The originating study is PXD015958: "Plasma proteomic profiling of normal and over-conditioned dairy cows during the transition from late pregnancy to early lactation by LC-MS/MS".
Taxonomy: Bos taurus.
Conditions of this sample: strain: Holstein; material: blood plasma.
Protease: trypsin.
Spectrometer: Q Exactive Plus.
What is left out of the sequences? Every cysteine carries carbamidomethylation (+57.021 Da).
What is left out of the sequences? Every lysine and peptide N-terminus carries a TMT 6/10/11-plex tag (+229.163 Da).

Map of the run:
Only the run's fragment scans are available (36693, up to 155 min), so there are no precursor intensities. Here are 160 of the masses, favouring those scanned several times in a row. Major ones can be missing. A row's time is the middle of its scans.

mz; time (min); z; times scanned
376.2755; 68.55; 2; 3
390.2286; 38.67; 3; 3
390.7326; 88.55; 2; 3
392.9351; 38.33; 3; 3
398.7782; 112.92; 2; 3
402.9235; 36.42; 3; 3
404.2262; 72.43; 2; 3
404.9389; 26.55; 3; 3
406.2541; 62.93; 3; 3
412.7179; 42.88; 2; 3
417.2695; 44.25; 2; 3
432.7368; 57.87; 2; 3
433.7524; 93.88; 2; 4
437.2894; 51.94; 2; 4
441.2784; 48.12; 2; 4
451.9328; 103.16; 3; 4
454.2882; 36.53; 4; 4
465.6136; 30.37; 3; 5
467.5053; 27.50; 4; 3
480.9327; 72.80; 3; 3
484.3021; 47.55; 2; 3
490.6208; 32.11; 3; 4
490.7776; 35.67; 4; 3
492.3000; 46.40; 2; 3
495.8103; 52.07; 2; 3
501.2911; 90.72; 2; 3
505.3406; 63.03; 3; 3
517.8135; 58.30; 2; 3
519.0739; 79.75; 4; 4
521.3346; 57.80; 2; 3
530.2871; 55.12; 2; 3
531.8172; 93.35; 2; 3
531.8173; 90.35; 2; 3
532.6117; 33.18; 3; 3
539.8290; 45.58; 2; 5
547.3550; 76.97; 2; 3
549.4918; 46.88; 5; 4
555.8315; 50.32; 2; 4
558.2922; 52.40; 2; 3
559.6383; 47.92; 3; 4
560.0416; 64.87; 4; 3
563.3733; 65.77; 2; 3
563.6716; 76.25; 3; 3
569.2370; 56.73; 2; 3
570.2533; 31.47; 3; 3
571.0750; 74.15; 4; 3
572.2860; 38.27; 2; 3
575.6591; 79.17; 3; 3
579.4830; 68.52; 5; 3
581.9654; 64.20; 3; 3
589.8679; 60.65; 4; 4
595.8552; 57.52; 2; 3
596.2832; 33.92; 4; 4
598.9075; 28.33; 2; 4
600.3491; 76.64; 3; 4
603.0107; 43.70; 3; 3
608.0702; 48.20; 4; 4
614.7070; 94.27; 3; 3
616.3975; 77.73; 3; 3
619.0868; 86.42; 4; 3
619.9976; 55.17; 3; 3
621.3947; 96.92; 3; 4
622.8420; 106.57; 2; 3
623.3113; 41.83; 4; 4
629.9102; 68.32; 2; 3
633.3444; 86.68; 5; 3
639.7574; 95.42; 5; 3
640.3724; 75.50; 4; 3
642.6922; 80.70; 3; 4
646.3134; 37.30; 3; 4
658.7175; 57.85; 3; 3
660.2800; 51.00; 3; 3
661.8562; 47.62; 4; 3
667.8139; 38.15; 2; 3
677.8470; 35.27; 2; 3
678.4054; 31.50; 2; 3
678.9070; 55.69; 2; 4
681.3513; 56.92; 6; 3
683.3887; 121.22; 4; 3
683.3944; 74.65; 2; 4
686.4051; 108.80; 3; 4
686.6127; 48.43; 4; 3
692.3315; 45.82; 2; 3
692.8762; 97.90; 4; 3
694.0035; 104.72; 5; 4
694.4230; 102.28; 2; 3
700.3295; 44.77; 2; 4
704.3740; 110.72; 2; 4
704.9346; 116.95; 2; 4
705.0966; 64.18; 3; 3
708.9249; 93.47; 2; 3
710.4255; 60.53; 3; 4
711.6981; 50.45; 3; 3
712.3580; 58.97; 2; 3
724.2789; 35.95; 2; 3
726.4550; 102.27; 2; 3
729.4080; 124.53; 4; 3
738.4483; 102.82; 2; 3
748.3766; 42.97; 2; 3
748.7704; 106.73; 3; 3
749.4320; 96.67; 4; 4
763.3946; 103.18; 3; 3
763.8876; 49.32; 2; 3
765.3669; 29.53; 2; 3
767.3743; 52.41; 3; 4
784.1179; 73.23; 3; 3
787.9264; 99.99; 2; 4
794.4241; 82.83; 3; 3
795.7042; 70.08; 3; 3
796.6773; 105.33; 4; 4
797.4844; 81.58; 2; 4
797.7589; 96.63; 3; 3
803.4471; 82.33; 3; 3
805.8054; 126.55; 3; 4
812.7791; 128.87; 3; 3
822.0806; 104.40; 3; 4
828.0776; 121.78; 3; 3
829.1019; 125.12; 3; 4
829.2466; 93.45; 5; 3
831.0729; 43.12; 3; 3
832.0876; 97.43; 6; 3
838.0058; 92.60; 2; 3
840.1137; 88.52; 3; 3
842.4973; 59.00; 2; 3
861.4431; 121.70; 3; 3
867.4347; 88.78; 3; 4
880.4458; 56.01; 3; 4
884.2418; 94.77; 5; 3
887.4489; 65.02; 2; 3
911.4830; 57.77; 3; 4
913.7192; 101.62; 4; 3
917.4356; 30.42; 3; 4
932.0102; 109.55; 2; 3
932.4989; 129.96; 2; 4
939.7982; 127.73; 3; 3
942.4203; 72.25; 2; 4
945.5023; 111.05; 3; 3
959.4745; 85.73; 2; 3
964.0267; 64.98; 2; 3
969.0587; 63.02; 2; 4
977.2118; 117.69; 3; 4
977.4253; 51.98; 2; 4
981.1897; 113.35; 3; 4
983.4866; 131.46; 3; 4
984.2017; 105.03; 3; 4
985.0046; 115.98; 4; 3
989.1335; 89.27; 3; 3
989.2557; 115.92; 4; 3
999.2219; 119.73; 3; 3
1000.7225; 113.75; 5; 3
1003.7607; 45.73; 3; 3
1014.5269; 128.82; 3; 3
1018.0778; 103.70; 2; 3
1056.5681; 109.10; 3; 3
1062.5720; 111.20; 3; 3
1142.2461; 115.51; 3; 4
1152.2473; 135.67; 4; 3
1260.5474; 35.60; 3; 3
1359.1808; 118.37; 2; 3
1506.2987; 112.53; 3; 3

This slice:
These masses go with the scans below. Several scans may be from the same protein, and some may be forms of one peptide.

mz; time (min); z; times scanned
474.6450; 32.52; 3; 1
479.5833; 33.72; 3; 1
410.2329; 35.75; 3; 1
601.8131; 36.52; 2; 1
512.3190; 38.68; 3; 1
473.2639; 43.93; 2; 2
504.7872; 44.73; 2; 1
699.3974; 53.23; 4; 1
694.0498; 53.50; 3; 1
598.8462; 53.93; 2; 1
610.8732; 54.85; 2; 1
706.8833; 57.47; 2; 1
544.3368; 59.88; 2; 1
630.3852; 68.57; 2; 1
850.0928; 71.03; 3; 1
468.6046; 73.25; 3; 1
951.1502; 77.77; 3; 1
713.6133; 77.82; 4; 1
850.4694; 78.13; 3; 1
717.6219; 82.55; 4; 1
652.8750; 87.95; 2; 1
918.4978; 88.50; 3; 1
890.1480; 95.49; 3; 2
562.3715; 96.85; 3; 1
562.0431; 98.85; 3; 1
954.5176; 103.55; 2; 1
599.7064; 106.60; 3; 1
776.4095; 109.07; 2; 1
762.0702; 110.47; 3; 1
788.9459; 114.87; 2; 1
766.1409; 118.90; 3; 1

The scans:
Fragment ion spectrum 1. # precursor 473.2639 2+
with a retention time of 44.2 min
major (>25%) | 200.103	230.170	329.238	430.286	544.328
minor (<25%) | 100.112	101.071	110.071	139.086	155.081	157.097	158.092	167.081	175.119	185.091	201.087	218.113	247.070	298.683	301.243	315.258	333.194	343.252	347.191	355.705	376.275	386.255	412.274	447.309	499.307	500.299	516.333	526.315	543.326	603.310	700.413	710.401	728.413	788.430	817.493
Top candidate: VTNPSQA - fairly confident, 90%
Explained peaks: 544.328 b_3 | 230.170 whole tag | 329.238 b_1 | 430.286 b_2 | 200.103 y_2-H2O | 201.087 y_2-NH3 | 101.071 Q immonium | 167.081 internal PS-H2O | 516.333 a_3 | 301.243 a_1 | 710.401 b_5-H2O | 157.097 internal PS-CO | 526.315 b_3-H2O | 412.274 b_2-H2O | 218.113 y_2 | 728.413 b_5 | 700.413 a_5 | 185.091 internal PS

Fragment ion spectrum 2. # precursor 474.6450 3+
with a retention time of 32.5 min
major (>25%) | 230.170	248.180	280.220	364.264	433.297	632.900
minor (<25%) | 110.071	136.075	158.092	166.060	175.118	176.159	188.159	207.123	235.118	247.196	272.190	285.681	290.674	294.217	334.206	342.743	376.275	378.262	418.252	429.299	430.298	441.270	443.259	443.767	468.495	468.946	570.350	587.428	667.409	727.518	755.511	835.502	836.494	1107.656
Top candidate: KPAPHGK - confident, 99%
Explained peaks: 230.170 whole tag | 433.297 y_2 | 667.409 y_4 | 378.262 b_3²⁺ | 110.071 H immonium | 285.681 y_3²⁺ | 294.217 b_1²⁺ | 835.502 y_6 | 376.275 y_1 | 587.428 b_1 | 570.350 y_3 | 334.206 y_4²⁺ | 755.511 b_3 | 342.743 b_2²⁺ | 727.518 a_3 | 418.252 y_6²⁺

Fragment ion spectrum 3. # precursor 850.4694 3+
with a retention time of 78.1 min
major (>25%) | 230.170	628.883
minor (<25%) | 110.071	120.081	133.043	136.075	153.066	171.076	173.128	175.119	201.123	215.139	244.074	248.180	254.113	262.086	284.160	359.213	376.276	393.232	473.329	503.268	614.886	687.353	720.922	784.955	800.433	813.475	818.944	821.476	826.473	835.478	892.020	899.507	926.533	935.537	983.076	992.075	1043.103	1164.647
Top candidate: ESGPSLVKPSQTLSLTCTVS - confident, 99%
Explained peaks: 628.883 b_8²⁺ | 230.170 whole tag | 935.537 b_14²⁺ | 926.533 b_14-H2O²⁺ | 835.478 b_12²⁺ | 892.020 b_13²⁺ | 173.128 internal SL-CO | 784.955 b_11²⁺ | 800.433 b_6 | 201.123 internal SL | 133.043 C(cam) immonium | 899.507 b_7 | 359.213 b_1 | 262.086 internal TC | 687.353 b_5 | 215.139 internal TL | 503.268 b_3 | 983.076 b_15-H2O²⁺ | 826.473 b_12-H2O²⁺ | 244.074 internal TC-H2O | 720.922 b_10²⁺ | 992.075 b_15²⁺

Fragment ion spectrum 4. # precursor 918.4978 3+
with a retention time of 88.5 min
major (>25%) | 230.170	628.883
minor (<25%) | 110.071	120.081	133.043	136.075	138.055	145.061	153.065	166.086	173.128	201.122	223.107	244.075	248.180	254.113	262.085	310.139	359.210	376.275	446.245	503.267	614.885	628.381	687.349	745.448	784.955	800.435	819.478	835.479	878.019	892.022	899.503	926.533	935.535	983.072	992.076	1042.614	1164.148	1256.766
Against scan 3, the neutral mass is about 204.09 Da heavier. Recurring here: that scan's b_6, b_7, b_8²⁺, b_11²⁺, b_12²⁺, b_13²⁺, b_14²⁺ and b_15²⁺.
Top candidate: ESGPSLVKPSQTLSLTCTVSGF - confident, 99%
Explained peaks: 628.883 b_8²⁺ | 230.170 whole tag | 120.081 F immonium | 935.535 b_14²⁺ | 926.533 b_14-H2O²⁺ | 166.086 y_1 | 835.479 b_12²⁺ | 892.022 b_13²⁺ | 173.128 internal SL-CO | 223.107 y_2 | 899.503 b_7 | 800.435 b_6 | 784.955 b_11²⁺ | 992.076 b_15²⁺ | 359.210 b_1 | 687.349 b_5 | 133.043 C(cam) immonium | 1256.766 b_8 | 201.122 internal SL | 310.139 y_3 | 262.085 internal TC | 503.267 b_3 | 446.245 b_2 | 145.061 internal SG | 244.075 internal TC-H2O | 983.072 b_15-H2O²⁺

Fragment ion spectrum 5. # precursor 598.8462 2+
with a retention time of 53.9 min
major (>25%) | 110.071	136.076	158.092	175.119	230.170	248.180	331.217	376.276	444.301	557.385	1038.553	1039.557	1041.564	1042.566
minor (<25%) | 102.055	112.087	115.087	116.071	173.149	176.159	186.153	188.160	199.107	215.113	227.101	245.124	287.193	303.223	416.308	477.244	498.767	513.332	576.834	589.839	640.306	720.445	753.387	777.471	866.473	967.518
Top candidate: TIIYGSTGR - fairly confident, 90%
Explained peaks: 230.170 whole tag | 175.119 y_1 | 331.217 b_1 | 557.385 b_3 | 444.301 b_2 | 136.076 Y immonium | 158.092 y_1-NH3 | 112.087 R-NH3 immonium | 753.387 y_7 | 589.839 precursor-H2O²⁺ | 303.223 a_1 | 720.445 b_4 | 866.473 y_8 | 640.306 y_6 | 777.471 b_5 | 416.308 a_2 | 477.244 y_5 | 215.113 y_2-NH3

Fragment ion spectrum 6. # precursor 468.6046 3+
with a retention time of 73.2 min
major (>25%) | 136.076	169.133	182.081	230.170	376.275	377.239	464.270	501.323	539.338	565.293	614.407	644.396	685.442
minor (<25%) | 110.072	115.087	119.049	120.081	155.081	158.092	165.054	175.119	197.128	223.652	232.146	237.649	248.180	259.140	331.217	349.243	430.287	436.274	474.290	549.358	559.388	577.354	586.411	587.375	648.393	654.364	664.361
Top candidate: FSIATDYK via the M+1 peak - confident, 99%
Explained peaks: 377.239 b_1 | 230.170 whole tag | 136.076 Y immonium | 376.275 y_1 | 464.270 b_2 | 539.338 y_2 | 577.354 b_3 | 349.243 a_1 | 120.081 F immonium | 549.358 a_3 | 654.364 y_3 | 648.393 b_4 | 436.274 a_2

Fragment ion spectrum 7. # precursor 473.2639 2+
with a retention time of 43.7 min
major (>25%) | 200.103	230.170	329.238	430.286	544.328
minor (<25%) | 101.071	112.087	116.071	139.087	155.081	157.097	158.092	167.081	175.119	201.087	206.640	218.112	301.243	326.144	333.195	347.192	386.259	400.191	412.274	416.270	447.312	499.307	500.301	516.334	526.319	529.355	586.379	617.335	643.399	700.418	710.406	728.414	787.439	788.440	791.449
The same precursor as scan 1. Shared peaks include that scan's b_1, b_2, b_3, b_5 and y_2.
Top candidate: VTNPSQA - fairly confident, 95%
Explained peaks: 544.328 b_3 | 230.170 whole tag | 329.238 b_1 | 200.103 y_2-H2O | 430.286 b_2 | 101.071 Q immonium | 201.087 y_2-NH3 | 301.243 a_1 | 516.334 a_3 | 710.406 b_5-H2O | 412.274 b_2-H2O | 728.414 b_5 | 526.319 b_3-H2O | 700.418 a_5 | 218.112 y_2
Likely interfering peptide: VSLGGQR (2+, m/z 473.29): 175.119 y_1 | 416.270 b_2 | 529.355 b_3 | 586.379 b_4 | 617.335 y_6 | 643.399 b_5

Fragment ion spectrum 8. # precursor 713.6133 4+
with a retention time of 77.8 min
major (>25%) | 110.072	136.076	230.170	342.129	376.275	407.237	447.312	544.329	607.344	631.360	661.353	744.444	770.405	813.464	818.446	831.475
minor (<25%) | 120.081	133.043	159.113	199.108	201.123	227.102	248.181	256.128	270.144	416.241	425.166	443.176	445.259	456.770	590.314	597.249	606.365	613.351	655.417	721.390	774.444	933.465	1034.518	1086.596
Top candidate: SQVSLSVSSVTPEDTATYYCAK - confident, 99%
Explained peaks: 136.076 Y immonium | 376.275 y_1 | 230.170 whole tag | 607.344 y_3 | 447.312 y_2 | 770.405 y_4 | 813.464 b_6-H2O | 831.475 b_6 | 342.129 internal PED | 631.360 b_4 | 544.329 b_3 | 744.444 b_5 | 445.259 b_2 | 590.314 y_3-NH3 | 227.102 internal PE | 933.465 y_5 | 1034.518 y_6 | 199.108 internal TP | 443.176 internal TPED | 613.351 b_4-H2O | 133.043 C(cam) immonium | 1086.596 b_9-H2O | 201.123 internal SL

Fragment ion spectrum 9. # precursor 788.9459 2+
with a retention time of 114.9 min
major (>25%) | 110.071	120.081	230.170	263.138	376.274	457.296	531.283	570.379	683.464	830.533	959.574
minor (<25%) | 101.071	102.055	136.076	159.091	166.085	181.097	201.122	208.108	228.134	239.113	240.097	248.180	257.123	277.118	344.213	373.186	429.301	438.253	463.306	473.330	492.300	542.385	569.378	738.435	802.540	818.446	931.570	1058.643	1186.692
Top candidate: NLLLFEVQQPF - fairly confident, 90%
Explained peaks: 263.138 y_2 | 683.464 b_4 | 120.081 F immonium | 570.379 b_3 | 959.574 b_6 | 230.170 whole tag | 457.296 b_2 | 830.533 b_5 | 344.213 b_1 | 1058.643 b_7 | 166.085 y_1 | 101.071 Q immonium | 277.118 internal FE | 373.186 y_3-H2O | 429.301 a_2 | 1186.692 b_8 | 102.055 E immonium | 257.123 internal QQ | 542.385 a_3 | 228.134 internal VQ | 802.540 a_5

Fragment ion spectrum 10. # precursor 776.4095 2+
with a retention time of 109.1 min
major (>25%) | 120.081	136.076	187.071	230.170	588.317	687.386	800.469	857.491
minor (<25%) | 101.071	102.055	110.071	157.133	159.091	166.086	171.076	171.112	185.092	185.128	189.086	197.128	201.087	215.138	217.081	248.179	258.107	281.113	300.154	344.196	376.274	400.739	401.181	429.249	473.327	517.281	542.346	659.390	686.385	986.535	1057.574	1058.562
Top candidate: SAEAVLGEALTDF - confident, 99%
Explained peaks: 687.386 b_5 | 588.317 b_4 | 120.081 F immonium | 230.170 whole tag | 800.469 b_6 | 857.491 b_7 | 187.071 internal GE | 986.535 b_8 | 517.281 b_3 | 102.055 E immonium | 217.081 internal TD | 1057.574 b_9 | 166.086 y_1 | 215.138 internal LT | 258.107 internal GEA | 281.113 y_2 | 171.112 internal AV | 300.154 internal EAV | 157.133 internal AL-CO | 659.390 a_5 | 189.086 internal TD-CO | 185.128 internal AL | 201.087 internal AE | 197.128 internal LT-H2O

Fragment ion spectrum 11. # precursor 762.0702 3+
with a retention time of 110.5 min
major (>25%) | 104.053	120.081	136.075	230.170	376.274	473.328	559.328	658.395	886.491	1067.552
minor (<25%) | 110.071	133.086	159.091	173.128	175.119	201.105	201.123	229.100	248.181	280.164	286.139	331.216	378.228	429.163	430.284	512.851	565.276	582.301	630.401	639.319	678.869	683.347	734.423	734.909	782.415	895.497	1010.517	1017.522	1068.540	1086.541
Top candidate: TVEVPMMSIGDLVTPYFR - confident, 99%
Explained peaks: 658.395 b_4 | 559.328 b_3 | 136.075 Y immonium | 230.170 whole tag | 886.491 b_6 | 120.081 F immonium | 1067.552 y_9 | 104.053 M immonium | 582.301 y_4 | 175.119 y_1 | 683.347 y_5 | 895.497 y_7 | 173.128 internal SI-CO | 782.415 y_6 | 1086.541 b_8-H2O | 229.100 internal PM | 201.123 internal SI | 565.276 y_4-NH3 | 1010.517 y_8 | 286.139 internal IGD | 430.284 b_2 | 630.401 a_4 | 331.216 b_1 | 1017.522 b_7 | 201.105 internal PM-CO

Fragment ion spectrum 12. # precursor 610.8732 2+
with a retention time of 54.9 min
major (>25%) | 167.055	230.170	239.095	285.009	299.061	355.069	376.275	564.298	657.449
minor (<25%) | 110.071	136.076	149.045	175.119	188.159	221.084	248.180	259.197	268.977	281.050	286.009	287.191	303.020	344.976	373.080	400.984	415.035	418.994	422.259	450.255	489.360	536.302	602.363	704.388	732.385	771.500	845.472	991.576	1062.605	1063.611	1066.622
Top candidate: GYNPALK - confident, 98%
Explained peaks: 230.170 whole tag | 376.275 y_1 | 564.298 b_3 | 657.449 y_4 | 489.360 y_2 | 422.259 a_2 | 287.191 b_1 | 450.255 b_2 | 732.385 b_5 | 536.302 a_3 | 704.388 a_5 | 602.363 precursor-NH3²⁺ | 136.076 Y immonium | 845.472 b_6 | 259.197 a_1

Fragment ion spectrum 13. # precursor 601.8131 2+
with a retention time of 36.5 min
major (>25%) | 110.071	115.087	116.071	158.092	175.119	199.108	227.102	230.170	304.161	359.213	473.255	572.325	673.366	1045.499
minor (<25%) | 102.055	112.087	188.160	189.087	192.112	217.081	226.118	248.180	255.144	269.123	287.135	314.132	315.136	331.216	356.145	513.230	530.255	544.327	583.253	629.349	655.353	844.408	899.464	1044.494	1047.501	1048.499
Top candidate: ENVTPEER - confident, 99%
Explained peaks: 230.170 whole tag | 175.119 y_1 | 304.161 y_2 | 227.102 internal PE | 199.108 internal TP | 673.366 b_4 | 158.092 y_1-NH3 | 572.325 b_3 | 473.255 b_2 | 359.213 b_1 | 899.464 b_6 | 544.327 a_3 | 331.216 a_1 | 112.087 R-NH3 immonium | 102.055 E immonium | 844.408 y_7 | 513.230 y_4-NH3 | 530.255 y_4 | 287.135 y_2-NH3 | 655.353 b_4-H2O | 356.145 internal PEE

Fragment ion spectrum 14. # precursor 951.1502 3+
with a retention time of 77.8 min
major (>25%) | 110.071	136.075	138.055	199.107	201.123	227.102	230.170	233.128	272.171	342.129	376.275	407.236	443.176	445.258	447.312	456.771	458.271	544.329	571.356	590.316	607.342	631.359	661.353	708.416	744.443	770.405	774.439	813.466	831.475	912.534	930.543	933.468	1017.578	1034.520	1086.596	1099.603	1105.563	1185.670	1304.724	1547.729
Same neutral mass as scan 8, at another charge and at about the same time. Shared peaks include scan 8's b_5, b_6, y_1, y_2, y_3, y_4, y_5 and y_6.
Top candidate: SQVSLSVSSVTPEDTATYYCAK - confident, 99%
Explained peaks: 770.405 y_4 | 230.170 whole tag | 607.342 y_3 | 831.475 b_6 | 376.275 y_1 | 342.129 internal PED | 744.443 b_5 | 813.466 b_6-H2O | 1034.520 y_6 | 631.359 b_4 | 447.312 y_2 | 590.316 y_3-NH3 | 544.329 b_3 | 1304.724 b_11 | 1086.596 b_9-H2O | 933.468 y_5 | 1547.729 y_11 | 930.543 b_7 | 1017.578 b_8 | 227.102 internal PE | 445.258 b_2 | 136.075 Y immonium | 199.107 internal TP | 443.176 internal TPED | 912.534 b_7-H2O | 1185.670 b_10-H2O | 201.123 internal SL

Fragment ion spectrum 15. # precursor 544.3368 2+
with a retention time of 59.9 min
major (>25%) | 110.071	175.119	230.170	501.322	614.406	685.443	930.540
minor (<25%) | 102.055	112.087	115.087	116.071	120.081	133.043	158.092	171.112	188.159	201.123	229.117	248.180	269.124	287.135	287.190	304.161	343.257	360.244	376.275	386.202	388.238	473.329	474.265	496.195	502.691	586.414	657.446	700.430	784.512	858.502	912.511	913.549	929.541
Top candidate: GTLLAVER - confident, 99%
Explained peaks: 175.119 y_1 | 230.170 whole tag | 685.443 b_5 | 614.406 b_4 | 501.322 b_3 | 158.092 y_1-NH3 | 388.238 b_2 | 112.087 R-NH3 immonium | 784.512 b_6 | 913.549 b_7 | 287.135 y_2-NH3 | 473.329 a_3 | 102.055 E immonium | 287.190 b_1 | 386.202 y_3-NH3 | 229.117 internal VE | 586.414 a_4 | 474.265 y_4 | 201.123 internal VE-CO | 700.430 y_6 | 360.244 a_2 | 657.446 a_5 | 171.112 internal AV | 304.161 y_2

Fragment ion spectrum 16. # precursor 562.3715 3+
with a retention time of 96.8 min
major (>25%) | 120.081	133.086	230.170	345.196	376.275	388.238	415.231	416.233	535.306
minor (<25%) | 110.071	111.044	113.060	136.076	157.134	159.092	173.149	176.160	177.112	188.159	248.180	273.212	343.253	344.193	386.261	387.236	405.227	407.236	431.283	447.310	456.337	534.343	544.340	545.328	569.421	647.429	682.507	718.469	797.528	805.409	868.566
Top candidate: LILLN[Deamidated]AVALSAK - confident, 99%
Explained peaks: 230.170 whole tag | 376.275 y_1 | 868.566 b_6 | 534.343 y_3 | 569.421 b_3 | 797.528 b_5 | 447.310 y_2 | 682.507 b_4 | 456.337 b_2 | 647.429 y_4 | 343.253 b_1 | 718.469 y_5

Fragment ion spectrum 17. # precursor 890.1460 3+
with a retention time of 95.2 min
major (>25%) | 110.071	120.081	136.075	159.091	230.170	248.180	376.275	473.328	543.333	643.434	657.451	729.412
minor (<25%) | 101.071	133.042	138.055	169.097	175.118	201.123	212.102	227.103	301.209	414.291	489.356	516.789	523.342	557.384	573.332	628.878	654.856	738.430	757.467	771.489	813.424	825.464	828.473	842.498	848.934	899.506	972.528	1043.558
Top candidate: FREDALALYTSEAFSTNFK - fairly confident, 90%
Explained peaks: 230.170 whole tag | 376.275 y_1 | 136.075 Y immonium | 120.081 F immonium | 573.332 b_8²⁺ | 516.789 b_7²⁺ | 972.528 y_6 | 813.424 b_12²⁺ | 825.464 y_5 | 654.856 b_9²⁺ | 738.430 y_4 | 523.342 y_2 | 1043.558 y_7 | 848.934 b_13²⁺

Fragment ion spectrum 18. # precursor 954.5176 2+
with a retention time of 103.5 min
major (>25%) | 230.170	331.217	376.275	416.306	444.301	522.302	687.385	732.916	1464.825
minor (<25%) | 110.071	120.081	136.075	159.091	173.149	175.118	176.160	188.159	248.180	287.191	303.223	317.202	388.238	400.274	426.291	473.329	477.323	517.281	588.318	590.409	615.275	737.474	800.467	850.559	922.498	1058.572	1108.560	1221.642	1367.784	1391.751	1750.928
Against scan 10, the neutral mass is about 356.22 Da heavier. Shared peaks include scan 10's b_3, b_4, b_5 and b_6. Moved by the same mass: scan 10's y_1 to 522.302 (y_4 here).
Top candidate: SAEAVLGEALTDFSLR - confident, 99%
Explained peaks: 230.170 whole tag | 522.302 y_4 | 687.385 b_5 | 588.318 b_4 | 517.281 b_3 | 175.118 y_1 | 120.081 F immonium | 800.467 b_6 | 317.202 b_1 | 1108.560 y_10 | 1221.642 y_11 | 388.238 b_2 | 1391.751 y_13 | 922.498 y_8

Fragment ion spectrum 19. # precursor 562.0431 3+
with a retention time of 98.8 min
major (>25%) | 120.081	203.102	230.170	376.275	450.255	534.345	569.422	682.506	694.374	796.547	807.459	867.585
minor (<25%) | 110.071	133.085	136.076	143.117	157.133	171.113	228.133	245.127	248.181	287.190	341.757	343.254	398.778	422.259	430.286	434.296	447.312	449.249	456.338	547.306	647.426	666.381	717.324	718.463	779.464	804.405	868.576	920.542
Compared with scan 16, this peptide measures about 0.99 Da lighter. Recurring here: that scan's b_2, b_3, b_4, y_1, y_2, y_3, y_4 and y_5. Moved by the same mass: scan 16's b_5 to 796.547, b_6 to 867.585.
Top candidate: LILLNAVALSAK - confident, 99%
Explained peaks: 534.345 y_3 | 569.422 b_3 | 230.170 whole tag | 376.275 y_1 | 796.547 b_5 | 867.585 b_6 | 682.506 b_4 | 447.312 y_2 | 456.338 b_2 | 718.463 y_5 | 647.426 y_4 | 343.254 b_1 | 430.286 y_2-NH3
Likely interfering peptide: GYPFILPS (2+, m/z 561.82): 203.102 y_2 | 450.255 b_2 | 547.306 b_3 | 694.374 b_4 | 807.459 b_5 | 920.542 b_6

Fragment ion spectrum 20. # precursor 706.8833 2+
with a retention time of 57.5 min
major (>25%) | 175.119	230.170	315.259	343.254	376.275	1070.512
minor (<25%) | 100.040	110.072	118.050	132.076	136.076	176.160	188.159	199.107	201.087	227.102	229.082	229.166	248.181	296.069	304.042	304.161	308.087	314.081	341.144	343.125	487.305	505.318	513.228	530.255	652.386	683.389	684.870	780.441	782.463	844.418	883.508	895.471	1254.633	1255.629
Relative to scan 13, the neutral mass is about 210.14 Da heavier. The peaks in common include that scan's y_1, y_2, y_4 and y_7. Shifted by that mass: scan 13's b_2 to 683.389 (b_4 here), b_3 to 782.463 (b_5 here), b_4 to 883.508 (b_6 here).
Top candidate: LPENVTPEER - confident, 99%
Explained peaks: 230.170 whole tag | 1070.512 y_9 | 343.254 b_1 | 315.259 a_1 | 175.119 y_1 | 304.161 y_2 | 341.144 internal PEN | 513.228 y_4-NH3 | 683.389 b_4 | 844.418 y_7 | 883.508 b_6 | 530.255 y_4 | 782.463 b_5

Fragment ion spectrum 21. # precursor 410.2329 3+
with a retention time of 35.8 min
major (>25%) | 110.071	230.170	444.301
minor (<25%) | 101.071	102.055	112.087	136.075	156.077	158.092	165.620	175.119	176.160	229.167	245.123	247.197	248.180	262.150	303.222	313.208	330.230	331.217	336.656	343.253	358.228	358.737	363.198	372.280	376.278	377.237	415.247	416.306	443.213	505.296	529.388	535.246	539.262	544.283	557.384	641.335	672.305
Top candidate: TLIHGDTSR - leaning, 75%; else something unlisted - doubtful, 25%
Explained peaks: 110.071 H immonium | 230.170 whole tag | 444.301 b_2 | 331.217 b_1 | 535.246 y_5 | 175.119 y_1 | 363.198 y_3 | 557.384 b_3 | 336.656 y_6²⁺ | 158.092 y_1-NH3 | 416.306 a_2 | 112.087 R-NH3 immonium | 672.305 y_6 | 529.388 a_3 | 245.123 y_2-NH3 | 303.222 a_1 | 262.150 y_2

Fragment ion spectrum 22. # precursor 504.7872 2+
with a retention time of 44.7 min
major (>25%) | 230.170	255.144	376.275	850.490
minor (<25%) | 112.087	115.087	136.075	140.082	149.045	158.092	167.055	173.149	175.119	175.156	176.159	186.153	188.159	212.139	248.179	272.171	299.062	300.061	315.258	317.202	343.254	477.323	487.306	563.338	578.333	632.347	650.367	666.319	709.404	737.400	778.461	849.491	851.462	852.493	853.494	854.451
Top candidate: LYGSSPR - confident, 98%
Explained peaks: 230.170 whole tag | 255.144 y_2-NH3 | 175.119 y_1 | 650.367 b_4 | 343.254 b_1 | 666.319 y_6 | 315.258 a_1 | 737.400 b_5 | 136.075 Y immonium | 158.092 y_1-NH3 | 272.171 y_2 | 563.338 b_3 | 112.087 R-NH3 immonium | 709.404 a_5

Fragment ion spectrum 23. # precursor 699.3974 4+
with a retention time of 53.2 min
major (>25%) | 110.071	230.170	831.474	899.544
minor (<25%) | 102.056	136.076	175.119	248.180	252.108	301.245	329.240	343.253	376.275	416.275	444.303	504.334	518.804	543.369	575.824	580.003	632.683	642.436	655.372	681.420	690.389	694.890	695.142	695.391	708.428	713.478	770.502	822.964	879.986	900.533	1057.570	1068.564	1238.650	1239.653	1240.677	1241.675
Top candidate: ITVVAGEHNTEKPEPTEQK - confident, 99%
Explained peaks: 230.170 whole tag | 110.071 H immonium | 899.544 b_7 | 831.474 y_5 | 376.275 y_1 | 642.436 b_4 | 543.369 b_3 | 1057.570 y_7 | 695.391 precursor-NH3⁴⁺ isotope | 343.253 b_1 | 879.986 y_11²⁺ | 694.890 precursor-H2O⁴⁺ | 770.502 b_6 | 713.478 b_5 | 575.824 b_9²⁺ | 1068.564 y_15-NH3²⁺ | 655.372 b_14³⁺ | 444.303 b_2 | 504.334 y_2 | 822.964 y_10²⁺ | 102.056 E immonium | 632.683 y_12³⁺ | 252.108 internal HN | 695.142 precursor-NH3⁴⁺ | 518.804 b_8²⁺ | 580.003 b_12³⁺

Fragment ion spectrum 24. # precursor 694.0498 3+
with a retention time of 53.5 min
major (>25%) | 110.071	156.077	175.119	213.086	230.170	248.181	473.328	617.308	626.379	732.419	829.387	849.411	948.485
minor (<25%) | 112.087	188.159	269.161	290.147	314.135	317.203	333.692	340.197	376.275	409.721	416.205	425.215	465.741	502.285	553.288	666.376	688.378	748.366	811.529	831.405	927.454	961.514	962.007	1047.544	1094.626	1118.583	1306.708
Top candidate: SGQDPDHFRPAGLPK - confident, 99%
Explained peaks: 110.071 H immonium | 617.308 b_4 | 230.170 whole tag | 732.419 y_11²⁺ | 626.379 y_9²⁺ | 473.328 y_2 | 829.387 b_6 | 213.086 internal DP | 811.529 y_6 | 376.275 y_1 | 502.285 b_3 | 112.087 R-NH3 immonium | 317.203 b_1 | 688.378 precursor-NH3³⁺

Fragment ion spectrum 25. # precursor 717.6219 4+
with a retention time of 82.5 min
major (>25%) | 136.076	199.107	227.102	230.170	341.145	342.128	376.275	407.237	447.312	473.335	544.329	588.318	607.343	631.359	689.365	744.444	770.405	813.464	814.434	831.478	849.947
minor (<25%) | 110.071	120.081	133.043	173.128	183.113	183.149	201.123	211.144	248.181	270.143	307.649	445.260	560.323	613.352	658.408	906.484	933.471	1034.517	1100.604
Top candidate: SQVSLSVSSVTLEDTATYYCAK - confident, 99%
Explained peaks: 230.170 whole tag | 136.076 Y immonium | 376.275 y_1 | 607.343 y_3 | 447.312 y_2 | 813.464 b_6-H2O | 770.405 y_4 | 831.478 b_6 | 631.359 b_4 | 544.329 b_3 | 744.444 b_5 | 201.123 internal SL | 445.260 b_2 | 933.471 y_5 | 173.128 internal SL-CO | 1034.517 y_6 | 133.043 C(cam) immonium | 613.352 b_4-H2O | 183.113 internal SL-H2O

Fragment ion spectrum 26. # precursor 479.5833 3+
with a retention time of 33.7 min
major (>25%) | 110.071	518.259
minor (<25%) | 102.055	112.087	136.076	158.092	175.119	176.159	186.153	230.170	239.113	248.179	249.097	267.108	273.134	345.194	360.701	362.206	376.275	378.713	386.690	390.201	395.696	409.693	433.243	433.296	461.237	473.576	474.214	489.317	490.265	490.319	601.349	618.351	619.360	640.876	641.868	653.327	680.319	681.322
Top candidate: CAGYHEGGK - confident, 99%
Explained peaks: 110.071 H immonium | 518.259 b_3 | 490.319 y_3 | 681.322 b_4 | 230.170 whole tag | 653.327 a_4 | 619.360 y_4 | 136.076 Y immonium | 461.237 b_2 | 390.201 b_1 | 376.275 y_1 | 433.296 y_2 | 409.693 b_5²⁺ | 267.108 internal HE | 601.349 y_4-H2O | 378.713 y_5²⁺ | 362.206 a_1 | 239.113 internal HE-CO | 249.097 internal HE-H2O | 474.214 b_6²⁺ | 102.055 E immonium | 473.576 precursor-H2O³⁺ | 490.265 a_3 | 433.243 a_2

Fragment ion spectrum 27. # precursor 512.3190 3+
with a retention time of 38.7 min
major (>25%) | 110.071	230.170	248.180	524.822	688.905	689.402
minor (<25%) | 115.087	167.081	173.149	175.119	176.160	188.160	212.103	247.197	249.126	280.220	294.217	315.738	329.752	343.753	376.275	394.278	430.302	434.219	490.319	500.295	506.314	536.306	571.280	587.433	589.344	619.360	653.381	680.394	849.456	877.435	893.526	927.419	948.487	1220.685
Top candidate: KVTEENK - fairly confident, 90%
Explained peaks: 230.170 whole tag | 376.275 y_1 | 294.217 b_1²⁺ | 490.319 y_2 | 506.314 precursor-H2O³⁺ | 849.456 y_5 | 619.360 y_3 | 343.753 b_2²⁺ | 587.433 b_1 | 394.278 b_3²⁺

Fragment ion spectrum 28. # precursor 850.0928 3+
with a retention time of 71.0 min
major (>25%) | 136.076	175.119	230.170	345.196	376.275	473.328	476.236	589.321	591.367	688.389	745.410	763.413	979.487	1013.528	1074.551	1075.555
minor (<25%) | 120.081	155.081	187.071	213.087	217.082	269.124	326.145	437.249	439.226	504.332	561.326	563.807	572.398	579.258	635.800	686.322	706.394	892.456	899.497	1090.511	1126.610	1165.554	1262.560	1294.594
Top candidate: DMIVGPGNLQEGESEGDSQK - confident, 99%
Explained peaks: 688.389 b_4 | 589.321 b_3 | 230.170 whole tag | 376.275 y_1 | 745.410 b_5 | 476.236 b_2 | 763.413 y_5 | 591.367 y_3 | 1013.528 b_8 | 979.487 y_7 | 345.196 b_1 | 269.124 internal PGN | 1165.554 y_9 | 561.326 a_3 | 326.145 internal GPGN | 706.394 y_4 | 892.456 y_6 | 504.332 y_2 | 1126.610 b_9 | 155.081 internal GP | 1294.594 y_10 | 187.071 internal EG | 217.082 internal ES | 1090.511 y_8-H2O

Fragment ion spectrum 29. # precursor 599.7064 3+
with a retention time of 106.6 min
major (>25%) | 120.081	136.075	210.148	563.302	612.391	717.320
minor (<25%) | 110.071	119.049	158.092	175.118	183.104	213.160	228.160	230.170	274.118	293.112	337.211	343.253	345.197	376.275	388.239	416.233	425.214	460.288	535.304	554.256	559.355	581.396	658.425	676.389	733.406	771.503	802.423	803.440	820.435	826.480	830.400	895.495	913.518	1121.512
Top candidate: LPTAVDSLLVVTLAR - confident, 99%
Explained peaks: 612.391 b_4 | 658.425 y_6 | 175.118 y_1 | 230.170 whole tag | 559.355 y_5 | 343.253 b_1 | 913.518 b_7 | 826.480 b_6 | 460.288 y_4 | 771.503 y_7 | 158.092 y_1-NH3
Likely interfering peptide: DAFLGSFLYEYSR (3+, m/z 599.64): 416.233 b_2 | 425.214 y_3 | 554.256 y_4 | 563.302 b_3 | 676.389 b_4 | 717.320 y_5 | 733.406 b_5 | 820.435 b_6 | 830.400 y_6

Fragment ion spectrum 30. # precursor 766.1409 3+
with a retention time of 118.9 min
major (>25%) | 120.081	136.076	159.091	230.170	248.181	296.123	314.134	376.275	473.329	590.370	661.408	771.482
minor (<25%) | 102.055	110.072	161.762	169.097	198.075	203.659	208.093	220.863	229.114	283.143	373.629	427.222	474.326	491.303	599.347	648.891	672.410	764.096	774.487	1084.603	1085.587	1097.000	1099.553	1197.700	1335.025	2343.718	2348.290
Top candidate: TELVVPSELVLLLAVDK - confident, 99%
Explained peaks: 771.482 b_5 | 376.275 y_1 | 230.170 whole tag | 590.370 y_3 | 661.408 y_4 | 296.123 internal PSE-H2O | 314.134 internal PSE | 1084.603 b_8 | 672.410 b_4 | 774.487 y_5 | 491.303 y_2 | 1197.700 b_9 | 102.055 E immonium

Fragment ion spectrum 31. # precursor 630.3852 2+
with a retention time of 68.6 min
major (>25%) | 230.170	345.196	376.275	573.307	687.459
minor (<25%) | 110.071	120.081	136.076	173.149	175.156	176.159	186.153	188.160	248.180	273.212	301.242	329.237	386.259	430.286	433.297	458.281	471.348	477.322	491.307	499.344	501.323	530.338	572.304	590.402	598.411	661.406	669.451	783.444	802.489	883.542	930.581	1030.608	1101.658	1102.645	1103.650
Top candidate: DLDPLTK - confident, 99%
Explained peaks: 230.170 whole tag | 573.307 b_3 | 687.459 y_4 | 376.275 y_1 | 345.196 b_1 | 477.322 y_2 | 458.281 b_2 | 430.286 a_2 | 669.451 y_4-H2O | 783.444 b_5 | 590.402 y_3 | 802.489 y_5
Likely interfering peptide: VGLVAVDK (2+, m/z 629.91): 386.259 b_2 | 499.344 b_3 | 598.411 b_4 | 661.406 y_4 | 883.542 b_7 | 930.581 y_7

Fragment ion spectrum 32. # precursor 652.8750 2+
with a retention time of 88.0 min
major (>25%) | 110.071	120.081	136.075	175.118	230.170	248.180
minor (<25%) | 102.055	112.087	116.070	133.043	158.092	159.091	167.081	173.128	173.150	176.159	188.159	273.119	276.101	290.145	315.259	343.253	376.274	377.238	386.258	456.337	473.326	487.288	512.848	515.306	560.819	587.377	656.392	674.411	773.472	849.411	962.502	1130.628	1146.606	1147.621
Top candidate: IIMSVLEDR - confident, 99%
Explained peaks: 230.170 whole tag | 175.118 y_1 | 343.253 b_1 | 290.145 y_2 | 315.259 a_1 | 962.502 y_8 | 674.411 b_4 | 456.337 b_2 | 587.377 b_3 | 773.472 b_5 | 158.092 y_1-NH3 | 656.392 b_4-H2O | 102.055 E immonium | 112.087 R-NH3 immonium | 273.119 y_2-NH3 | 849.411 y_7 | 1130.628 b_8

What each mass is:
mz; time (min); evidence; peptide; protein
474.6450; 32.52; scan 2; KPAPHGK; C2
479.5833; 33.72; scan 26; CAGYHEGGK; F9
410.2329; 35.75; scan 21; TLIHGDTSR (uncertain); -
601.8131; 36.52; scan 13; ENVTPEER; SERPINA3-8
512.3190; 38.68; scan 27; KVTEENK; THBS1
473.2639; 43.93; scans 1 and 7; VTNPSQA; SERPINA3-8
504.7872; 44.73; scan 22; LYGSSPR; Factor XIIa inhibitor (P50448)
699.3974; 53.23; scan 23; ITVVAGEHNTEKPEPTEQK; F9
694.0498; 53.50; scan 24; SGQDPDHFRPAGLPK; SAA4
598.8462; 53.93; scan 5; TIIYGSTGR; -
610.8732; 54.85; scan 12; GYNPALK; Ig-like domain-containing protein (G3N188)
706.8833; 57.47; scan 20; LPENVTPEER; SERPINA3-8
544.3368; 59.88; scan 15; GTLLAVER; THBS1
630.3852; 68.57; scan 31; DLDPLTK; SERPINA3-8
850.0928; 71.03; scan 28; DMIVGPGNLQEGESEGDSQK; Factor XIIa inhibitor (P50448)
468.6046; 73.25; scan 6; FSIATDYK via the M+1 peak; SERPINA3-8
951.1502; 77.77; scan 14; SQVSLSVSSVTPEDTATYYCAK; Ig-like domain-containing protein (G3N188)
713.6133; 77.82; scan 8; SQVSLSVSSVTPEDTATYYCAK; Ig-like domain-containing protein (G3N188)
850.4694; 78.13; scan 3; ESGPSLVKPSQTLSLTCTVS; Ig-like domain-containing protein (G3N188)
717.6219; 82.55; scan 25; SQVSLSVSSVTLEDTATYYCAK; Ig heavy chain variable region (A0A6B9SDY5)
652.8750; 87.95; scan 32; IIMSVLEDR; C2
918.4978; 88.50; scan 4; ESGPSLVKPSQTLSLTCTVSGF; Ig-like domain-containing protein (G3N188)
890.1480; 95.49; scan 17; FREDALALYTSEAFSTNFK; SERPINA3-8
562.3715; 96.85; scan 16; LILLN[Deamidated]AVALSAK; Factor XIIa inhibitor (P50448)
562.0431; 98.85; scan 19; LILLNAVALSAK; Factor XIIa inhibitor (P50448)
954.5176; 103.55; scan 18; SAEAVLGEALTDFSLR; Factor XIIa inhibitor (P50448)
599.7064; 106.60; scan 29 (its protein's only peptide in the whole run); LPTAVDSLLVVTLAR; PGLYRP2 (rests on one peptide)
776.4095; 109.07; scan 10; SAEAVLGEALTDF; Factor XIIa inhibitor (P50448)
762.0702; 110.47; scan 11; TVEVPMMSIGDLVTPYFR; SERPINA3-8
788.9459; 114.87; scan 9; NLLLFEVQQPF; Factor XIIa inhibitor (P50448)
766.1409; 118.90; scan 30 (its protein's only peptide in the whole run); TELVVPSELVLLLAVDK; LGALS3BP (rests on one peptide)

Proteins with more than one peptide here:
- Scans 1, 6, 7, 11, 13, 17, 20 and 31: 7 peptides of Serpin A3-8 (SERPINA3-8, A6QPQ2). These scans cover residues 26-35, 150-168, 195-201, 235-252, 313-320 and 412-418 of its 418 residues.
- Scans 2 and 32: 2 peptides of Complement C2 (C2, Q3SYW2). These scans cover residues 305-313 and 715-721 of its 750 residues.
- Scans 3, 4, 8, 12 and 14: 4 peptides of Ig-like domain-containing protein (LOC104968484, G3N188). These scans cover residues 25-46, 77-83 and 95-116 of its 216 residues.
- Scans 9, 10, 16, 18, 19, 22 and 28: 6 peptides of Factor XIIa inhibitor (P50448). These scans cover residues 24-43, 111-126, 217-223, 261-272 and 435-445 of its 468 residues.
- Scans 15 and 27: 2 peptides of Thrombospondin-1 (THBS1, Q28178). These scans cover residues 102-109 and 300-306 of its 1170 residues.
- Scans 23 and 26: 2 peptides of Coagulation factor IX (F9, P00741). These scans cover residues 276-294 and 397-405 of its 462 residues.